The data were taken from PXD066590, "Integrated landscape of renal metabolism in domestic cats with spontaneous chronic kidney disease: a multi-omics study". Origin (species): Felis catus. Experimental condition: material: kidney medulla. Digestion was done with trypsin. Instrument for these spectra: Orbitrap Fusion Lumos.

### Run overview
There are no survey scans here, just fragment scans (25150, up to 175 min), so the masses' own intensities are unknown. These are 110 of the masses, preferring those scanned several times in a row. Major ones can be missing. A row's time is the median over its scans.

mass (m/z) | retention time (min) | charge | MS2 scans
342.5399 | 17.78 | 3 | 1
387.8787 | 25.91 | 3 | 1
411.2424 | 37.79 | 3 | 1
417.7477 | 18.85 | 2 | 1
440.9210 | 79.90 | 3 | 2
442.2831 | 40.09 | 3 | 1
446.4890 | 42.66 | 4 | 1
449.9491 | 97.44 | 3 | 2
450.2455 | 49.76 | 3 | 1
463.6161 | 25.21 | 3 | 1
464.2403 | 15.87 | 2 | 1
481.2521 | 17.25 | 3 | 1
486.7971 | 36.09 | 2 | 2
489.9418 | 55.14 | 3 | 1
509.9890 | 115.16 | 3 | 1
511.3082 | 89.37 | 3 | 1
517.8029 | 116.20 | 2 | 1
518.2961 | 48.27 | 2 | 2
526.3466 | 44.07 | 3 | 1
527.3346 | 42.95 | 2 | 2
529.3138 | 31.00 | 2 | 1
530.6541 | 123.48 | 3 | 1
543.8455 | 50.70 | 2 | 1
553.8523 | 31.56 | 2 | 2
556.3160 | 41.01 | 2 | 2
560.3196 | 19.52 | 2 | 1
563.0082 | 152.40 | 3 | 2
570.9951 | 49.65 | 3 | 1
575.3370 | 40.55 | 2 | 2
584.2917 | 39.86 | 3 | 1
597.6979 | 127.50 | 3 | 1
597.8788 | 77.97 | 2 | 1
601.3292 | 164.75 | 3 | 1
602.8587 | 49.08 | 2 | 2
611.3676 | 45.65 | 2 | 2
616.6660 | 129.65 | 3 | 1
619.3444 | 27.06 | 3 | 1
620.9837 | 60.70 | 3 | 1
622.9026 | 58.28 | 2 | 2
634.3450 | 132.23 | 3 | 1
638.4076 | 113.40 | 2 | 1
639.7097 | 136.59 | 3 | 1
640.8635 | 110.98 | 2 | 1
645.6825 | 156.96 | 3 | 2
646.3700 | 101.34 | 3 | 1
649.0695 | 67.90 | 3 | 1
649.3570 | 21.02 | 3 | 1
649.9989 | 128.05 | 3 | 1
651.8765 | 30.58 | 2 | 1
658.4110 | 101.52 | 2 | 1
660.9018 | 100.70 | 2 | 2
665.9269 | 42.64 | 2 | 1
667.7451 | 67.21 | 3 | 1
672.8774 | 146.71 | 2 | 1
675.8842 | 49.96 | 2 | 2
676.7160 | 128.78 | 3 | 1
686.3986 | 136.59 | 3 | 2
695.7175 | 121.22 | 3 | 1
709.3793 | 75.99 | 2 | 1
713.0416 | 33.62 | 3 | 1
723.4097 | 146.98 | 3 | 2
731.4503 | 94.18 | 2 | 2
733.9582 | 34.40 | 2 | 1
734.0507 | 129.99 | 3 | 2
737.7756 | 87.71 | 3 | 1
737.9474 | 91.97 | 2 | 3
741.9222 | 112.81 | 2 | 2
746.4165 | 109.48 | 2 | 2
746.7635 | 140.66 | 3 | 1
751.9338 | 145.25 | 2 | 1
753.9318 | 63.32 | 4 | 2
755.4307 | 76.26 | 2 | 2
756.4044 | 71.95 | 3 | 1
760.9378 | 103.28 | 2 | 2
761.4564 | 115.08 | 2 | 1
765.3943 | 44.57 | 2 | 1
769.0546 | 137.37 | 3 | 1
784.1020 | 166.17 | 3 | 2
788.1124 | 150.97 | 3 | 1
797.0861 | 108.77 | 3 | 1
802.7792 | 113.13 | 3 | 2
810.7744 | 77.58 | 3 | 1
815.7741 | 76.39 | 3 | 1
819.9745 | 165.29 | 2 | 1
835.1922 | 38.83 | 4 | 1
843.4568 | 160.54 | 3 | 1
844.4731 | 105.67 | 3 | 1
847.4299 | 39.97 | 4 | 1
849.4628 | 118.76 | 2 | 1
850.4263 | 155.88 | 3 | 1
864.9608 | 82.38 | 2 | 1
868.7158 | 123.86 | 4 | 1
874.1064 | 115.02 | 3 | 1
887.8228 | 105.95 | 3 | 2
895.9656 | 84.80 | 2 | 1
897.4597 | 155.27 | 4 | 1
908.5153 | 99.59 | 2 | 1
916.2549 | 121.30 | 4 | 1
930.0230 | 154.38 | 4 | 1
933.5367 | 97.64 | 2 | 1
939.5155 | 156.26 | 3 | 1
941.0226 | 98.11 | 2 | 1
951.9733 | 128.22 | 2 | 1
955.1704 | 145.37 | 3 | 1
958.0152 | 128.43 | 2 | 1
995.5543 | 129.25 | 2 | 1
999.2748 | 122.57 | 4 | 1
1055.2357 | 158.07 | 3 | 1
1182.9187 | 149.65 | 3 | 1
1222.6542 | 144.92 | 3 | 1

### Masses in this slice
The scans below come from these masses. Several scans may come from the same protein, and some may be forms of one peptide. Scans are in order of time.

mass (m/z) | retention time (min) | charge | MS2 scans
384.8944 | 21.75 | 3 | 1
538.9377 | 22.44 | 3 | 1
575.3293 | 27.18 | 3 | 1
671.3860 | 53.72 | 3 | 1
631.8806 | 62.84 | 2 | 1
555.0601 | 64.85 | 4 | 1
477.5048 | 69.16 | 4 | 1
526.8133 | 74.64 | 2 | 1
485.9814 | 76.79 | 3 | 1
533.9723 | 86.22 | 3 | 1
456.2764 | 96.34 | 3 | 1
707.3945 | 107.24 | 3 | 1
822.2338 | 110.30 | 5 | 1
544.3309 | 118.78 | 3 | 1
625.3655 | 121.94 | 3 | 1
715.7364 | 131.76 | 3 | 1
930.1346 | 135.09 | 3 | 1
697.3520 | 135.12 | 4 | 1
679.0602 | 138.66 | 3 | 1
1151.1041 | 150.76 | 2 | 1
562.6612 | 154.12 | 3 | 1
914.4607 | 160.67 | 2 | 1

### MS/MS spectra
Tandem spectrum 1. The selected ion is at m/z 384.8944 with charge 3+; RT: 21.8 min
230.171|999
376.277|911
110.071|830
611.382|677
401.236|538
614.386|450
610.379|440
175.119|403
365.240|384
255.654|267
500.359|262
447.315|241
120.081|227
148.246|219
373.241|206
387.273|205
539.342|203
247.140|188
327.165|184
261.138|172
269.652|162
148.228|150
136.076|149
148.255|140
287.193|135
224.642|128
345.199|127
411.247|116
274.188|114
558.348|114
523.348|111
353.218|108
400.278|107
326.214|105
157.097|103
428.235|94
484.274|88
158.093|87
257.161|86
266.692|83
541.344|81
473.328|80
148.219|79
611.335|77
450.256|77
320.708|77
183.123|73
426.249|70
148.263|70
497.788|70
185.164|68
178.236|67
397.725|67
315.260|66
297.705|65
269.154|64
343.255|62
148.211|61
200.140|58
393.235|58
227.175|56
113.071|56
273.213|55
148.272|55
Sequence: [+229.1629]-GNHDILVR (confident)
Protein: Coatomer subunit gamma (COPG1, A0ABI7WWD7)
Matched peaks: {"175.119": "y1 +R", "274.188": "y2 +V", "387.273": "y3 +L", "500.359": "y4 +I", "287.193": "b1 +[+229.1629]-G", "401.236": "b2 +N", "269.652": "b3 2+ +H", "327.165": "b4 2+ +D", "158.093": "y1-NH3", "257.161": "y2-NH3", "261.138": "b3-NH3 2+", "373.241": "a2", "110.071": "immonium H", "230.171": "cleaved tag"}

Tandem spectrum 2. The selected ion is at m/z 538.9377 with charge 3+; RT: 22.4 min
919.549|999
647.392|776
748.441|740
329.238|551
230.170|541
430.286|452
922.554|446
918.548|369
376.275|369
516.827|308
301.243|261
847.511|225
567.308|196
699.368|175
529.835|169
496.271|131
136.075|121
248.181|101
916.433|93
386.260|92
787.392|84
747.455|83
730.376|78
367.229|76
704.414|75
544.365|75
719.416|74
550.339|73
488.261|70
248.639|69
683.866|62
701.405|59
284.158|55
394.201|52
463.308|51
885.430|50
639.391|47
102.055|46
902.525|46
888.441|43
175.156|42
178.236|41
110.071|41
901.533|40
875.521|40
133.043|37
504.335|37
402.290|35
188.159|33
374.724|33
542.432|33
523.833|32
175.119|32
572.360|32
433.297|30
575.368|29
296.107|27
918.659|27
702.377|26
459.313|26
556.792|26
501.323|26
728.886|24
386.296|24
Sequence: [+229.1629]-HEAYGEC[+57.0215]YK[+229.1629] (confident)
Protein: VWFA domain-containing protein (COL6A2, A0ABI8AFK9)
Matched peaks: {"376.275": "y1 +K[+229.1629]", "699.368": "y3 +C[+57.0215]Y", "885.430": "y5 +GE", "367.229": "b1 +[+229.1629]-H", "496.271": "b2 +E", "248.639": "b2 2+", "567.308": "b3 +A", "284.158": "b3 2+", "730.376": "b4 +Y", "787.392": "b5 +G", "394.201": "b5 2+", "916.433": "b6 +E", "702.377": "a4", "888.441": "a6", "102.055": "immonium E", "110.071": "immonium H", "133.043": "immonium C(cam)", "136.075": "immonium Y", "230.170": "cleaved tag"}

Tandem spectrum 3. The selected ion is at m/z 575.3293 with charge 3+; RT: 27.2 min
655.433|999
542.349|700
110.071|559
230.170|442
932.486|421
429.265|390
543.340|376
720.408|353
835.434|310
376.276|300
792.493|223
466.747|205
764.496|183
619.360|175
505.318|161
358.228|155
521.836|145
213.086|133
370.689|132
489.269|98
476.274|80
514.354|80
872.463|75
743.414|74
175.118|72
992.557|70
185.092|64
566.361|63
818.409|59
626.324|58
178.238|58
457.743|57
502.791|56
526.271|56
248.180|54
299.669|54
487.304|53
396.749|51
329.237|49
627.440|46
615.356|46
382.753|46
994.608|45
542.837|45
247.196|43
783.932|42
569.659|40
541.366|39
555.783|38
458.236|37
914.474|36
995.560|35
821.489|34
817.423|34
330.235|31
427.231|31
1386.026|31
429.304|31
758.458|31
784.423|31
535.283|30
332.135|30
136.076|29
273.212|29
Sequence: [+229.1629]-QAILHPDTNEK[+229.1629] (confident)
Protein: Sidoreflexin (SFXN5, A0ABI7XKP7)
Matched peaks: {"376.276": "y1 +K[+229.1629]", "505.318": "y2 +E", "619.360": "y3 +N", "720.408": "y4 +T", "835.434": "y5 +D", "932.486": "y6 +P", "466.747": "y6 2+", "358.228": "b1 +[+229.1629]-Q", "429.265": "b2 +A", "542.349": "b3 +I", "655.433": "b4 +L", "792.493": "b5 +H", "396.749": "b5 2+", "502.791": "b7 2+ +PD", "487.304": "y2-H2O", "817.423": "y5-H2O", "818.409": "y5-NH3", "914.474": "y6-H2O", "457.743": "y6-H2O 2+", "458.236": "y6-NH3 2+", "526.271": "y7-H2O 2+", "330.235": "a1", "514.354": "a3", "627.440": "a4", "764.496": "a5", "569.659": "precursor-NH3 3+", "185.092": "internal PD-CO", "213.086": "internal PD", "110.071": "immonium H", "230.170": "cleaved tag"}

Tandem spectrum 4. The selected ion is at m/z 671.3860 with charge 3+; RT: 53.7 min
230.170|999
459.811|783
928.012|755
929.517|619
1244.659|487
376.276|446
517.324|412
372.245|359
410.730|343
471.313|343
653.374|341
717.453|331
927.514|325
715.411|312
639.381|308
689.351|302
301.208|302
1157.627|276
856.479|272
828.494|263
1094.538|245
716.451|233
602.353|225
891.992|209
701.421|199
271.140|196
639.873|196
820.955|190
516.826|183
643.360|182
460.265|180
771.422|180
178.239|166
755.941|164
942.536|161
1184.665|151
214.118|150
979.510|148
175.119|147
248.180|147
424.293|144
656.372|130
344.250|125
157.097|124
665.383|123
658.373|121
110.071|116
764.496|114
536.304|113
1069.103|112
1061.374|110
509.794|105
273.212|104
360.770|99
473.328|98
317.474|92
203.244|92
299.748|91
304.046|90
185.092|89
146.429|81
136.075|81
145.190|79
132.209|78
Sequence: [+229.1629]-AAVMVYDDANK[+229.1629]K[+229.1629] (confident)
Protein: WH1 domain-containing protein (SCAF4, A0ABI7WMZ6)
Matched peaks: {"376.276": "y1 +K[+229.1629]", "424.293": "y3 2+ +NK[+229.1629]", "459.811": "y4 2+ +A", "517.324": "y5 2+ +D", "656.372": "y7 2+ +YD", "771.422": "y9 2+ +MV", "820.955": "y10 2+ +V", "856.479": "y11 2+ +A", "301.208": "b1 +[+229.1629]-A", "372.245": "b2 +A", "471.313": "b3 +V", "602.353": "b4 +M", "701.421": "b5 +V", "979.510": "b7 +YD", "1094.538": "b8 +D", "273.212": "a1", "344.250": "a2", "665.383": "precursor-H2O 3+", "658.373": "internal DANK[+229.1629]", "136.075": "immonium Y", "230.170": "cleaved tag"}

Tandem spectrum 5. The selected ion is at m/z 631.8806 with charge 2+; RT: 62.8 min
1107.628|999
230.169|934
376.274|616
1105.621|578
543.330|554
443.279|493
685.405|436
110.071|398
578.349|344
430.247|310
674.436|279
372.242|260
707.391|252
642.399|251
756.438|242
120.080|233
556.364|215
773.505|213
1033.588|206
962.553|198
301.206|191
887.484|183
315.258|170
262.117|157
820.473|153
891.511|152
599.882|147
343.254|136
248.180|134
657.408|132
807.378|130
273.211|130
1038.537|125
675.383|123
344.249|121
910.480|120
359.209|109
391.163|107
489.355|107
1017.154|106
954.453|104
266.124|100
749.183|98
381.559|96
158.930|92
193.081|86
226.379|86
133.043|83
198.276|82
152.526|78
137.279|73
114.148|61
Sequence: [+229.1629]-AAALEAMK[+229.1629] (confident)
Protein: Stress-induced-phosphoprotein 1 (STIP1, A0ABI8AM07)
Matched peaks: {"376.274": "y1 +K[+229.1629]", "578.349": "y3 +AM", "707.391": "y4 +E", "820.473": "y5 +L", "891.511": "y6 +A", "962.553": "y7 +A", "301.206": "b1 +[+229.1629]-A", "372.242": "b2 +A", "443.279": "b3 +A", "556.364": "b4 +L", "685.405": "b5 +E", "756.438": "b6 +A", "887.484": "b7 +M", "273.211": "a1", "344.249": "a2", "657.408": "a5", "230.169": "cleaved tag"}
Apparently also in the isolation window: [+229.1629]-EAIVNSC[+57.0215]VFVHQTLHQANAR/4 at m/z 631.58, with b2 430.247, b3 543.330, b4 642.399, y8 910.480, y9 1038.537

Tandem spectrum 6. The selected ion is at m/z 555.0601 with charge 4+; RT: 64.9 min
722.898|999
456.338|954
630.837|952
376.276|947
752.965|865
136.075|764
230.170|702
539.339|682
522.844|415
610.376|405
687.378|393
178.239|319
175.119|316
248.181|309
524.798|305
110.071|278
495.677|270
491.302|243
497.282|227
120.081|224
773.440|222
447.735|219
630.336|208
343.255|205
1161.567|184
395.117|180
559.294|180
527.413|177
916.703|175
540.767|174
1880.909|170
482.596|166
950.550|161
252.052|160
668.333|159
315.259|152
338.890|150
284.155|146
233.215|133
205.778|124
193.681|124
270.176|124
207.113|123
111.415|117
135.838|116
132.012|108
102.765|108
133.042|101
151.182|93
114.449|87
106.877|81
Sequence: [+229.1629]-ETAC[+57.0215]K[+229.1629]PDIAYAYK[+229.1629] (confident)
Protein: Complement C5 (C5, A0ABI7X0N2)
Matched peaks: {"376.276": "y1 +K[+229.1629]", "539.339": "y2 +Y", "270.176": "y2 2+", "610.376": "y3 +A", "773.440": "y4 +Y", "524.798": "b5 2+", "630.837": "b7 2+ +PD", "687.378": "b8 2+ +I", "722.898": "b9 2+ +A", "133.042": "immonium C(cam)", "136.075": "immonium Y", "230.170": "cleaved tag"}

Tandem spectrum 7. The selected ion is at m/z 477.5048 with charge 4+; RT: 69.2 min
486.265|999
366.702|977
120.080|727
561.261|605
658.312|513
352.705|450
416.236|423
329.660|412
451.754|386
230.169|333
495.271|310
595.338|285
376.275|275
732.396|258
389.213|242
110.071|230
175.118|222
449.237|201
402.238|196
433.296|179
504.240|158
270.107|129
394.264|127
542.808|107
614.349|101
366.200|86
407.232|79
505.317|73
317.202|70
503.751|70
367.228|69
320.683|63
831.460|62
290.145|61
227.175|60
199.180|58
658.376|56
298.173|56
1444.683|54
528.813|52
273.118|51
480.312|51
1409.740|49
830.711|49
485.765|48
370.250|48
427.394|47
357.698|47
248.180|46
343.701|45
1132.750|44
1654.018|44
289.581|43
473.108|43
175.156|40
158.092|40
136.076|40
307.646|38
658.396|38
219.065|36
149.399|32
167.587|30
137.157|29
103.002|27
Sequence: [+229.1629]-HLDHVASLFPGDVDR (confident)
Protein: Alpha-1,4 glucan phosphorylase (PYGL, A0ABI7VWS2)
Matched peaks: {"175.118": "y1 +R", "290.145": "y2 +D", "389.213": "y3 +V", "504.240": "y4 +D", "561.261": "y5 +G", "658.312": "y6 +P", "329.660": "y6 2+", "367.228": "b1 +[+229.1629]-H", "480.312": "b2 +L", "595.338": "b3 +D", "298.173": "b3 2+", "732.396": "b4 +H", "366.702": "b4 2+", "831.460": "b5 +V", "416.236": "b5 2+", "451.754": "b6 2+ +A", "495.271": "b7 2+ +S", "158.092": "y1-NH3", "273.118": "y2-NH3", "357.698": "b4-H2O 2+", "407.232": "b5-H2O 2+", "486.265": "b7-H2O 2+", "542.808": "b8-H2O 2+", "270.107": "internal PGD", "110.071": "immonium H", "120.080": "immonium F", "230.169": "cleaved tag"}

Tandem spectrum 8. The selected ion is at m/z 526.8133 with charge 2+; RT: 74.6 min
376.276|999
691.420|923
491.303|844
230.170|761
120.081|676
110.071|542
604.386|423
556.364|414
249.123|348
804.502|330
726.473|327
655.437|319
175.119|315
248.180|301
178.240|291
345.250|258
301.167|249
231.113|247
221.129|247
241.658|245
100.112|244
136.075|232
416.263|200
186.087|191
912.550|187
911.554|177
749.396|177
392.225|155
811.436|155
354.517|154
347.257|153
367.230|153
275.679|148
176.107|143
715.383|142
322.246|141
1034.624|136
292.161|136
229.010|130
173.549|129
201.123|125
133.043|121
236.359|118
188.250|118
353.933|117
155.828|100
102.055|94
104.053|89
Sequence: no confident match

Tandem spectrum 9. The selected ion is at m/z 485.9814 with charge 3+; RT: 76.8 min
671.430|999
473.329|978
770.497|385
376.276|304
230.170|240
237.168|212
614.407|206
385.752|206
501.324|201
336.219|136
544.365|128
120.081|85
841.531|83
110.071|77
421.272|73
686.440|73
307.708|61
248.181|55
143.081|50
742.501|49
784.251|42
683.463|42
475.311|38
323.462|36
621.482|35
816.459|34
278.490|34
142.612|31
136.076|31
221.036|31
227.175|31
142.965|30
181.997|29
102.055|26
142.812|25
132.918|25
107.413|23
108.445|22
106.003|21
Sequence: [+229.1629]-ATVLGVAAAPK[+229.1629] (confident)
Protein: Lysosomal alpha-glucosidase (GAA, A0ABI7Z3L8)
Matched peaks: {"376.276": "y1 +K[+229.1629]", "473.329": "y2 +P", "237.168": "y2 2+", "544.365": "y3 +A", "686.440": "y5 +AA", "501.324": "b3 +[+229.1629]-ATV", "614.407": "b4 +L", "671.430": "b5 +G", "770.497": "b6 +V", "841.531": "b7 +A", "742.501": "a6", "143.081": "internal AA", "230.170": "cleaved tag"}

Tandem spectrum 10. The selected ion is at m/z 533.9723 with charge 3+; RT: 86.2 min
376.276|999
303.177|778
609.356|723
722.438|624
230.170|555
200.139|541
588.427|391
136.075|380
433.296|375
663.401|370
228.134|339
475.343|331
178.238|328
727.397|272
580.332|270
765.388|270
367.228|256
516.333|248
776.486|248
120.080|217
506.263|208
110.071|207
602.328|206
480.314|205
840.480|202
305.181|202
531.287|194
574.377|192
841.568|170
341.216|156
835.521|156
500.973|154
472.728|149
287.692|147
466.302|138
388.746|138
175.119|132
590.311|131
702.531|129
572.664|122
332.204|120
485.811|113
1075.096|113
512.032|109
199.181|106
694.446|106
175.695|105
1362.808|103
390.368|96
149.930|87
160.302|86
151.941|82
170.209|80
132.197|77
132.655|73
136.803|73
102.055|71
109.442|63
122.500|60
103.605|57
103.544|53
Sequence: [+229.1629]-HLEIIYAIN[+0.9840]QR (confident)
Protein: Alpha-1,4 glucan phosphorylase (PYGL, A0ABI7VWS2)
Matched peaks: {"175.119": "y1 +R", "303.177": "y2 +Q", "531.287": "y4 +IN[+0.9840]", "602.328": "y5 +A", "765.388": "y6 +Y", "367.228": "b1 +[+229.1629]-H", "480.314": "b2 +L", "609.356": "b3 +E", "305.181": "b3 2+", "722.438": "b4 +I", "835.521": "b5 +I", "694.446": "a4", "102.055": "immonium E", "110.071": "immonium H", "136.075": "immonium Y", "230.170": "cleaved tag"}

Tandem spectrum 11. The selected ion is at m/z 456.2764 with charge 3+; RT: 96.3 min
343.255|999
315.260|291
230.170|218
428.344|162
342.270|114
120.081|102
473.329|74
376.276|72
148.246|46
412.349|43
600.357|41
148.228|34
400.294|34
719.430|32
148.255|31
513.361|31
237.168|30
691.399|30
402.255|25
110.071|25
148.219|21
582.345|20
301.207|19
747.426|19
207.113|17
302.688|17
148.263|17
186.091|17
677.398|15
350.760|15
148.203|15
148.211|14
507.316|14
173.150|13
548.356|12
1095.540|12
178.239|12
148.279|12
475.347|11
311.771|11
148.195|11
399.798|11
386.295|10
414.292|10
Sequence: [+229.1629]-ATPTFFPK[+229.1629] (fairly confident)
Protein: Lysosomal alpha-glucosidase (GAA, A0ABI7Z3L8)
Matched peaks: {"376.276": "y1 +K[+229.1629]", "473.329": "y2 +P", "237.168": "y2 2+", "301.207": "b1 +[+229.1629]-A", "402.255": "b2 +T", "600.357": "b4 +PT", "747.426": "b5 +F", "582.345": "b4-H2O", "719.430": "a5", "120.081": "immonium F", "230.170": "cleaved tag"}

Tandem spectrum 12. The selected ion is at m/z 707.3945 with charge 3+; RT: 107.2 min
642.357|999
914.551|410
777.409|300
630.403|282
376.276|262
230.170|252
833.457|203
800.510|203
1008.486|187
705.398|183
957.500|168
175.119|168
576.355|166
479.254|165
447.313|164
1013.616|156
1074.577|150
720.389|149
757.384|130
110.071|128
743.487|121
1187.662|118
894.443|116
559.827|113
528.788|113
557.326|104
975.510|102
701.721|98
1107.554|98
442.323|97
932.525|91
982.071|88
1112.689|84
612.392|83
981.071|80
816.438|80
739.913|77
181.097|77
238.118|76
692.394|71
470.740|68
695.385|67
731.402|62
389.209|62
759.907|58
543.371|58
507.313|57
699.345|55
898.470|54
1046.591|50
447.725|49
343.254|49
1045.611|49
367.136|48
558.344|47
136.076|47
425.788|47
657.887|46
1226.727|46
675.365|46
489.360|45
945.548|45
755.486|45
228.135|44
Sequence: [+229.1629]-LVTSIGNVVNHDPVVGDR (confident)
Protein: Alpha-1,4 glucan phosphorylase (PYGL, A0ABI7VWS2)
Matched peaks: {"175.119": "y1 +R", "642.357": "y6", "757.384": "y7 +D", "894.443": "y8 +H", "447.725": "y8 2+", "1008.486": "y9 +N", "1107.554": "y10 +V", "343.254": "b1 +[+229.1629]-L", "442.323": "b2 +V", "543.371": "b3 +T", "630.403": "b4 +S", "743.487": "b5 +I", "800.510": "b6 +G", "914.551": "b7 +N", "1013.616": "b8 +V", "1112.689": "b9 +V", "1226.727": "b10 +N", "739.913": "b12 2+ +HD", "612.392": "b4-H2O", "731.402": "b12-NH3 2+", "701.721": "precursor-NH3 3+", "367.136": "internal NHD", "110.071": "immonium H", "230.170": "cleaved tag"}

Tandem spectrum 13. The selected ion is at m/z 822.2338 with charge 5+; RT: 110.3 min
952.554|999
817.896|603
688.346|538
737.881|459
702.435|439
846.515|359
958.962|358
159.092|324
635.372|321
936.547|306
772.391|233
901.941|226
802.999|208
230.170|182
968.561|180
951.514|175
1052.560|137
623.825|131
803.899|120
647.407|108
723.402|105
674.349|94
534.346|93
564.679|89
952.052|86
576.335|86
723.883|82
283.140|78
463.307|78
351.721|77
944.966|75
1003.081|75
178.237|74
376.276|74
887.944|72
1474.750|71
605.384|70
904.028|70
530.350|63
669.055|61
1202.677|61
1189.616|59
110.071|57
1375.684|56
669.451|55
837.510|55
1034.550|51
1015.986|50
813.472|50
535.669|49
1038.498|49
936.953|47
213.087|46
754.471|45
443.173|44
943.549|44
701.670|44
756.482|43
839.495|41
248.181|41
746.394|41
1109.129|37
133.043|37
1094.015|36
Sequence: [+229.1629]-AFQFVETHGEVC[+57.0215]PANWTPDSPTIK[+229.1629]PHPAASK[+229.1629] (confident)
Protein: Thioredoxin-dependent peroxide reductase, mitochondrial (PRDX3, A0ABI7WRS3)
Matched peaks: {"376.276": "y1 +K[+229.1629]", "463.307": "y2 +S", "534.346": "y3 +A", "605.384": "y4 +A", "702.435": "y5 +P", "351.721": "y5 2+", "839.495": "y6 +H", "936.547": "y7 +P", "647.407": "y8 2+ +K[+229.1629]", "754.471": "y10 2+ +TI", "802.999": "y11 2+ +P", "535.669": "y11 3+", "846.515": "y12 2+ +S", "564.679": "y12 3+", "904.028": "y13 2+ +D", "952.554": "y14 2+ +P", "635.372": "y14 3+", "1003.081": "y15 2+ +T", "669.055": "y15 3+", "576.335": "b3 +[+229.1629]-AFQ", "723.402": "b4 +F", "951.514": "b6 +VE", "1052.560": "b7 +T", "1189.616": "b8 +H", "623.825": "b9 2+ +G", "1375.684": "b10 +E", "688.346": "b10 2+", "1474.750": "b11 +V", "737.881": "b11 2+", "817.896": "b12 2+ +C[+57.0215]", "901.941": "b14 2+ +PA", "958.962": "b15 2+ +N", "837.510": "y12-H2O 2+", "943.549": "y14-H2O 2+", "1034.550": "b7-H2O", "1094.015": "b17-NH3 2+", "213.087": "internal PD", "283.140": "internal PAN", "443.173": "internal C[+57.0215]PAN", "669.451": "internal PTIK[+229.1629]", "110.071": "immonium H", "133.043": "immonium C(cam)", "159.092": "immonium W", "230.170": "cleaved tag"}

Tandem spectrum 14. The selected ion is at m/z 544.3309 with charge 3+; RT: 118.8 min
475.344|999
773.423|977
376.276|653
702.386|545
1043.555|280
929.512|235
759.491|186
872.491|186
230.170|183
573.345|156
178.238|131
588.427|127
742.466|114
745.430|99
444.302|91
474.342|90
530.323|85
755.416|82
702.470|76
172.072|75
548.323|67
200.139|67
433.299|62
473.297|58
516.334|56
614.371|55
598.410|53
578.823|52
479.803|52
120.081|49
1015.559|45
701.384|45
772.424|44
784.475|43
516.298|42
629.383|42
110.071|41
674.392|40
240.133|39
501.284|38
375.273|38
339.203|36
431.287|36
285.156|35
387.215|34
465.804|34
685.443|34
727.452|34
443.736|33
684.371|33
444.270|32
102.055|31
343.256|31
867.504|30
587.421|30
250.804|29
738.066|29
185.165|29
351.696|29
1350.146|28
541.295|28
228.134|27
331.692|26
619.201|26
Sequence: [+229.1629]-TLEEAVGNIVK[+229.1629] (confident)
Protein: Coatomer subunit gamma (COPG1, A0ABI7WWD7)
Matched peaks: {"376.276": "y1 +K[+229.1629]", "475.344": "y2 +V", "588.427": "y3 +I", "702.470": "y4 +N", "759.491": "y5 +G", "444.302": "b2 +[+229.1629]-TL", "573.345": "b3 +E", "702.386": "b4 +E", "773.423": "b5 +A", "872.491": "b6 +V", "929.512": "b7 +G", "1043.555": "b8 +N", "685.443": "y4-NH3", "742.466": "y5-NH3", "684.371": "b4-H2O", "755.416": "b5-H2O", "674.392": "a4", "745.430": "a5", "1015.559": "a8", "172.072": "internal GN", "200.139": "internal NI-CO", "228.134": "internal NI", "285.156": "internal GNI", "102.055": "immonium E", "230.170": "cleaved tag"}

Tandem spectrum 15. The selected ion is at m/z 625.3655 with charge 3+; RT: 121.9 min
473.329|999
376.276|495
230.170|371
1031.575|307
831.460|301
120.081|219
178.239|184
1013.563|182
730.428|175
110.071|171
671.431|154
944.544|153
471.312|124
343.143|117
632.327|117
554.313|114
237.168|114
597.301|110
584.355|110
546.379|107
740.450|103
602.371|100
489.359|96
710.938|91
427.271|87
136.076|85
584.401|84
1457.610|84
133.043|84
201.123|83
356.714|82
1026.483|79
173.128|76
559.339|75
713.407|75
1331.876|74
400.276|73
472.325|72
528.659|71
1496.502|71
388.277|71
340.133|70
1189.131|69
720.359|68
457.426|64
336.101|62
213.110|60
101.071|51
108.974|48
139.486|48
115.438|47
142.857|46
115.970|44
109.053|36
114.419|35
Sequence: [+229.1629]-IQLSC[+57.0215]LSIQEPK[+229.1629] (confident)
Protein: CST complex subunit CTC1 (CTC1, A0ABI8AJV6)
Matched peaks: {"376.276": "y1 +K[+229.1629]", "473.329": "y2 +P", "237.168": "y2 2+", "602.371": "y3 +E", "730.428": "y4 +Q", "471.312": "b2 +[+229.1629]-IQ", "584.401": "b3 +L", "671.431": "b4 +S", "831.460": "b5 +C[+57.0215]", "944.544": "b6 +L", "1031.575": "b7 +S", "584.355": "y3-H2O", "713.407": "y4-NH3", "356.714": "y4-H2O 2+", "1013.563": "b7-H2O", "173.128": "internal LS-CO", "201.123": "internal LS", "101.071": "immonium Q", "133.043": "immonium C(cam)", "230.170": "cleaved tag"}

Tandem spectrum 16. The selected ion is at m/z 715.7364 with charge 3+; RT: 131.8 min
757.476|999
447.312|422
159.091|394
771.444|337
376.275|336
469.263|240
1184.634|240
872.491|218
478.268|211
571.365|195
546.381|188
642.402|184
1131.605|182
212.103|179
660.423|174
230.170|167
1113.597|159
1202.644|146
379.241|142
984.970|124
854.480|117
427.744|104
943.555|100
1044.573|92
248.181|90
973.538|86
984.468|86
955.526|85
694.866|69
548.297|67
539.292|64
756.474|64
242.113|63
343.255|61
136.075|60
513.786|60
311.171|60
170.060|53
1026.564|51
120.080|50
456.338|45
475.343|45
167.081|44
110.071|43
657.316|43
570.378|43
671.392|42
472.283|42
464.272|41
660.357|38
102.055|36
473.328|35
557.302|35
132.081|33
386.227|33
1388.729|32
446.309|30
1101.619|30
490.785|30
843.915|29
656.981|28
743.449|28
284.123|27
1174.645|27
Sequence: [+229.1629]-LIDAETTASAWPNVAK[+229.1629] (confident)
Protein: Triokinase/FMN cyclase (TKFC, A0ABI8ABE6)
Matched peaks: {"376.275": "y1 +K[+229.1629]", "447.312": "y2 +A", "546.381": "y3 +V", "660.423": "y4 +N", "757.476": "y5 +P", "379.241": "y5 2+", "943.555": "y6 +W", "472.283": "y6 2+", "1101.619": "y8 +SA", "343.255": "b1 +[+229.1629]-L", "456.338": "b2 +I", "571.365": "b3 +D", "642.402": "b4 +A", "771.444": "b5 +E", "872.491": "b6 +T", "973.538": "b7 +T", "1044.573": "b8 +A", "1131.605": "b9 +S", "1202.644": "b10 +A", "1388.729": "b11 +W", "854.480": "b6-H2O", "955.526": "b7-H2O", "1026.564": "b8-H2O", "1113.597": "b9-H2O", "1184.634": "b10-H2O", "743.449": "a5", "1174.645": "a10", "212.103": "internal PN", "311.171": "internal PNV", "102.055": "immonium E", "159.091": "immonium W", "230.170": "cleaved tag"}

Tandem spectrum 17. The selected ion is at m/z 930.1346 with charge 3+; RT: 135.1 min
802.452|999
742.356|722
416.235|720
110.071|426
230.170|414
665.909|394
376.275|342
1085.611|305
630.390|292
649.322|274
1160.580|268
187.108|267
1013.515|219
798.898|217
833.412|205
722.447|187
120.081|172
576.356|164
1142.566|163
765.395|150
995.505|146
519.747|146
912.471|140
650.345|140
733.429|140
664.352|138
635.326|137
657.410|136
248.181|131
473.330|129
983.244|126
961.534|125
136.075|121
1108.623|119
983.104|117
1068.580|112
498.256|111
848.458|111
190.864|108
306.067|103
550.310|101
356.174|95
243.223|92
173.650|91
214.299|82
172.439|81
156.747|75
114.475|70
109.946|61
Sequence: [+229.1629]-ADPHLC[+57.0215]DFLENHFLDEEVK[+229.1629] selected as M+2 (fairly confident)
Protein: Ferritin light chain (FTL, Q2MHN1)
Matched peaks: {"376.275": "y1 +K[+229.1629]", "733.429": "y4 +EEV", "848.458": "y5 +D", "961.534": "y6 +L", "416.235": "b2 +[+229.1629]-AD", "650.345": "b4 +PH", "519.747": "b7 2+ +LC[+57.0215]D", "110.071": "immonium H", "120.081": "immonium F", "230.170": "cleaved tag"}

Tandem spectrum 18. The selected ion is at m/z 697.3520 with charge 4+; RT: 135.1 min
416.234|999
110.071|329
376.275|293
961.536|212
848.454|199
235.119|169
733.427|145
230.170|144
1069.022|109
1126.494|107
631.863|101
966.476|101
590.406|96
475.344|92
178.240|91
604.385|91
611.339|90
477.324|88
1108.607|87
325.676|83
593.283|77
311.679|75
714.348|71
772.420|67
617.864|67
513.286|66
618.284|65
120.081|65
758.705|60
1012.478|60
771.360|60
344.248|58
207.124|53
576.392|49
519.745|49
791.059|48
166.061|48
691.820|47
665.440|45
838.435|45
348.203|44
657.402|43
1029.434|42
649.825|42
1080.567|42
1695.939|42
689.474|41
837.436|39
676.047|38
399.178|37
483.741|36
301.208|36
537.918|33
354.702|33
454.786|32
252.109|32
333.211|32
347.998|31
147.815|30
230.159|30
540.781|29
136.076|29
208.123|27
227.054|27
Sequence: [+229.1629]-ADPHLC[+57.0215]DFLENHFLDEEVK[+229.1629] (confident)
Protein: Ferritin light chain (FTL, Q2MHN1)
Matched peaks: {"376.275": "y1 +K[+229.1629]", "475.344": "y2 +V", "604.385": "y3 +E", "733.427": "y4 +E", "848.454": "y5 +D", "961.536": "y6 +L", "1108.607": "y7 +F", "1012.478": "y14 2+", "1069.022": "y15 2+ +L", "758.705": "y16 3+ +H", "791.059": "y17 3+ +P", "301.208": "b1 +[+229.1629]-A", "416.234": "b2 +D", "513.286": "b3 +P", "325.676": "b4 2+ +H", "519.745": "b7 2+ +LC[+57.0215]D", "593.283": "b8 2+ +F", "649.825": "b9 2+ +L", "714.348": "b10 2+ +E", "771.360": "b11 2+ +N", "207.124": "internal PH-CO", "235.119": "internal PH", "252.109": "internal NH", "348.203": "internal PHL", "399.178": "internal NHF", "110.071": "immonium H", "120.081": "immonium F", "230.170": "cleaved tag"}

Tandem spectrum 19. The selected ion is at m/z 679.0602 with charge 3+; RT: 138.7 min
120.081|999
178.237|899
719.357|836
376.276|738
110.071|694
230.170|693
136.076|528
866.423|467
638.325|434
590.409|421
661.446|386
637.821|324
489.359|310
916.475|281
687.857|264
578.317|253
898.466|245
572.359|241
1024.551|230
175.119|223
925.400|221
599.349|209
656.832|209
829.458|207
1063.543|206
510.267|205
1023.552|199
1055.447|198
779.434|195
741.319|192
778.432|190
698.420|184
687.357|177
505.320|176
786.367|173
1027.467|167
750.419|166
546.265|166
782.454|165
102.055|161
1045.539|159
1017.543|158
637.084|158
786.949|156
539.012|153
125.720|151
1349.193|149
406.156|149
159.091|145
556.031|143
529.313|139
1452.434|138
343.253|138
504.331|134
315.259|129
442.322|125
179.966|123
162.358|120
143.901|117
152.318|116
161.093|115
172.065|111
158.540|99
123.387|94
Sequence: [+229.1629]-LQTPC[+57.0215]SFPTLATLK[+229.1629] (confident)
Protein: CST complex subunit CTC1 (CTC1, A0ABI8AJV6)
Matched peaks: {"376.276": "y1 +K[+229.1629]", "489.359": "y2 +L", "590.409": "y3 +T", "661.446": "y4 +A", "343.253": "b1 +[+229.1629]-L", "572.359": "b3 +QT", "916.475": "b6 +PC[+57.0215]S", "1063.543": "b7 +F", "898.466": "b6-H2O", "1045.539": "b7-H2O", "315.259": "a1", "120.081": "immonium F", "230.170": "cleaved tag"}
Apparently also in the isolation window: [+229.1629]-STWDFIEGGADDSFTR/3 at m/z 678.32, with y1 175.119, y4 510.267, b4 719.357, b5 866.423, y9 925.400

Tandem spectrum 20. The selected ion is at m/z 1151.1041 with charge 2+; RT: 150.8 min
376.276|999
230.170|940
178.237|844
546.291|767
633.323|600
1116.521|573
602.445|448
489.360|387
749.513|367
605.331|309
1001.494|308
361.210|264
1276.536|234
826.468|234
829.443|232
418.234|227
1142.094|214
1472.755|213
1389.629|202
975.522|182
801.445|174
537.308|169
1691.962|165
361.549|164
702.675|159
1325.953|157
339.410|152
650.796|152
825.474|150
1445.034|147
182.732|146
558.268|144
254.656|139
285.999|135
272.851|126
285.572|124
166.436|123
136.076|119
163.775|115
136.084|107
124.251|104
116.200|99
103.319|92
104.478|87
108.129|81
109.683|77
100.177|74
Sequence: [+229.1629]-MGQSPVGDDC[+57.0215]LYFLLK[+229.1629] (confident)
Protein: Nicotinamide N-methyltransferase (NNMT, A0ABI7ZDY4)
Matched peaks: {"376.276": "y1 +K[+229.1629]", "489.360": "y2 +L", "602.445": "y3 +L", "749.513": "y4 +F", "1472.755": "y10", "361.210": "b1 +[+229.1629]-M", "418.234": "b2 +G", "546.291": "b3 +Q", "633.323": "b4 +S", "829.443": "b6 +PV", "1001.494": "b8 +GD", "1116.521": "b9 +D", "1389.629": "b11 +C[+57.0215]L", "605.331": "a4", "801.445": "a6", "1142.094": "precursor-H2O 2+", "537.308": "internal LYFL", "136.076": "immonium Y", "230.170": "cleaved tag"}

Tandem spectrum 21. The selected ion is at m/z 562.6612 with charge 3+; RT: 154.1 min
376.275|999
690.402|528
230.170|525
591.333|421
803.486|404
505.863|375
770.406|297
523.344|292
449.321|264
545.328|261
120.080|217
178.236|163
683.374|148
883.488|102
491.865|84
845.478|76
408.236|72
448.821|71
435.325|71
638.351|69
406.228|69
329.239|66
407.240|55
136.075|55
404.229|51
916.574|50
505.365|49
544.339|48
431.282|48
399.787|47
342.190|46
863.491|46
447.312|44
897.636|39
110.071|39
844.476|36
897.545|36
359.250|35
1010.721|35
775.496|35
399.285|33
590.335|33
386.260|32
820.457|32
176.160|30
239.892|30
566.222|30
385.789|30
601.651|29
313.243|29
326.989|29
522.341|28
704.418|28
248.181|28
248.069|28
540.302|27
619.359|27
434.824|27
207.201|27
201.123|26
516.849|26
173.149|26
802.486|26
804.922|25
Sequence: [+229.1629]-VFDVIISC[+57.0215]FK[+229.1629] (confident)
Protein: Histidine--tRNA ligase, cytoplasmic (HARS1, A0ABI8AAL7)
Matched peaks: {"376.275": "y1 +K[+229.1629]", "523.344": "y2 +F", "683.374": "y3 +C[+57.0215]", "342.190": "y3 2+", "770.406": "y4 +S", "883.488": "y5 +I", "404.229": "y8 3+ +DVI", "329.239": "b1 +[+229.1629]-V", "591.333": "b3 +FD", "690.402": "b4 +V", "803.486": "b5 +I", "916.574": "b6 +I", "359.250": "y1-NH3", "775.496": "a5", "201.123": "internal IS", "248.069": "internal SC[+57.0215]", "120.080": "immonium F", "230.170": "cleaved tag"}

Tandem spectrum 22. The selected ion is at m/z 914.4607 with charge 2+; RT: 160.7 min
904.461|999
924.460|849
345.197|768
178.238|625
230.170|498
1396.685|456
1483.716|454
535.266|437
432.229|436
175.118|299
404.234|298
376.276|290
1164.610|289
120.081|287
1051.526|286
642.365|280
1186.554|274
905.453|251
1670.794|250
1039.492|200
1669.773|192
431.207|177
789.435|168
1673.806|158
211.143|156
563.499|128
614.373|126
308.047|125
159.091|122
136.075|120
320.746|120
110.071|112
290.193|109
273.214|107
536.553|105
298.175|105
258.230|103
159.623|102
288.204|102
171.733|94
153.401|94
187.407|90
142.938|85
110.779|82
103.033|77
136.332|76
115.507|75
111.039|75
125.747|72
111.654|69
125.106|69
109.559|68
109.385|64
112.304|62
Sequence: [+229.1629]-DSPLFDFIESC[+57.0215]LR (confident)
Protein: Coatomer subunit gamma (COPG1, A0ABI7WWD7)
Matched peaks: {"175.118": "y1 +R", "288.204": "y2 +L", "535.266": "y4 +SC[+57.0215]", "924.460": "y7 +FIE", "1039.492": "y8 +D", "1186.554": "y9 +F", "1396.685": "y11 +PL", "1483.716": "y12 +S", "345.197": "b1 +[+229.1629]-D", "432.229": "b2 +S", "642.365": "b4 +PL", "789.435": "b5 +F", "904.461": "b6 +D", "1051.526": "b7 +F", "1164.610": "b8 +I", "431.207": "y3-NH3", "404.234": "a2", "614.373": "a4", "905.453": "precursor-H2O 2+", "211.143": "internal PL", "298.175": "internal SPL", "120.081": "immonium F", "230.170": "cleaved tag"}

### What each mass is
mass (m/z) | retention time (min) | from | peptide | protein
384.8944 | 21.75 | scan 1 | [+229.1629]-GNHDILVR | COPG1
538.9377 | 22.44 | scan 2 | [+229.1629]-HEAYGEC[+57.0215]YK[+229.1629] | COL6A2
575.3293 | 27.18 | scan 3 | [+229.1629]-QAILHPDTNEK[+229.1629] | SFXN5
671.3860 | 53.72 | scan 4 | [+229.1629]-AAVMVYDDANK[+229.1629]K[+229.1629] | SCAF4
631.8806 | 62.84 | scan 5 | [+229.1629]-AAALEAMK[+229.1629] | STIP1
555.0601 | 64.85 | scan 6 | [+229.1629]-ETAC[+57.0215]K[+229.1629]PDIAYAYK[+229.1629] | Complement C5 (A0ABI7X0N2)
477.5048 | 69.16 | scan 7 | [+229.1629]-HLDHVASLFPGDVDR | PYGL
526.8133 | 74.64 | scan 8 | unassigned | -
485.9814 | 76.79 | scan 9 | [+229.1629]-ATVLGVAAAPK[+229.1629] | GAA
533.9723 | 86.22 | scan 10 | [+229.1629]-HLEIIYAIN[+0.9840]QR | PYGL
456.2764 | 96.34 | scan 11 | [+229.1629]-ATPTFFPK[+229.1629] | GAA
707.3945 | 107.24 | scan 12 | [+229.1629]-LVTSIGNVVNHDPVVGDR | PYGL
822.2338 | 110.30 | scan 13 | [+229.1629]-AFQFVETHGEVC[+57.0215]PANWTPDSPTIK[+229.1629]PHPAASK[+229.1629] | PRDX3
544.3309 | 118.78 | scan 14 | [+229.1629]-TLEEAVGNIVK[+229.1629] | COPG1
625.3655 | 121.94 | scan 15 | [+229.1629]-IQLSC[+57.0215]LSIQEPK[+229.1629] | CTC1
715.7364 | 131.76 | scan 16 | [+229.1629]-LIDAETTASAWPNVAK[+229.1629] | TKFC
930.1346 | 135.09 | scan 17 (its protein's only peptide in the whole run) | [+229.1629]-ADPHLC[+57.0215]DFLENHFLDEEVK[+229.1629] selected as M+2 | FTL (rests on one peptide)
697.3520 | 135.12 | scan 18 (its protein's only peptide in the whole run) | [+229.1629]-ADPHLC[+57.0215]DFLENHFLDEEVK[+229.1629] | FTL (rests on one peptide)
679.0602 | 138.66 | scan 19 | [+229.1629]-LQTPC[+57.0215]SFPTLATLK[+229.1629] | CTC1
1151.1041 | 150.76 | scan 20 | [+229.1629]-MGQSPVGDDC[+57.0215]LYFLLK[+229.1629] | NNMT
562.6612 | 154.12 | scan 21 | [+229.1629]-VFDVIISC[+57.0215]FK[+229.1629] | HARS1
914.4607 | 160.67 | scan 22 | [+229.1629]-DSPLFDFIESC[+57.0215]LR | COPG1

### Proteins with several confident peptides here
- Scans 1, 14 and 22: 3 peptides of Coatomer subunit gamma (COPG1, A0ABI7WWD7). These scans cover residues 248-260, 796-806 and 836-843 of its 874 residues.
- Scans 7, 10 and 12: 3 peptides of Alpha-1,4 glucan phosphorylase (PYGL, A0ABI7VWS2). These scans cover residues 430-455 and 653-670 of its 873 residues.
- Scans 9 and 11: 2 peptides of Lysosomal alpha-glucosidase (GAA, A0ABI7Z3L8). These scans cover residues 155-162 and 904-914 of its 1002 residues.
- Scans 15 and 19: 2 peptides of CST complex subunit CTC1 (CTC1, A0ABI8AJV6). These scans cover residues 543-556 and 1194-1205 of its 1217 residues.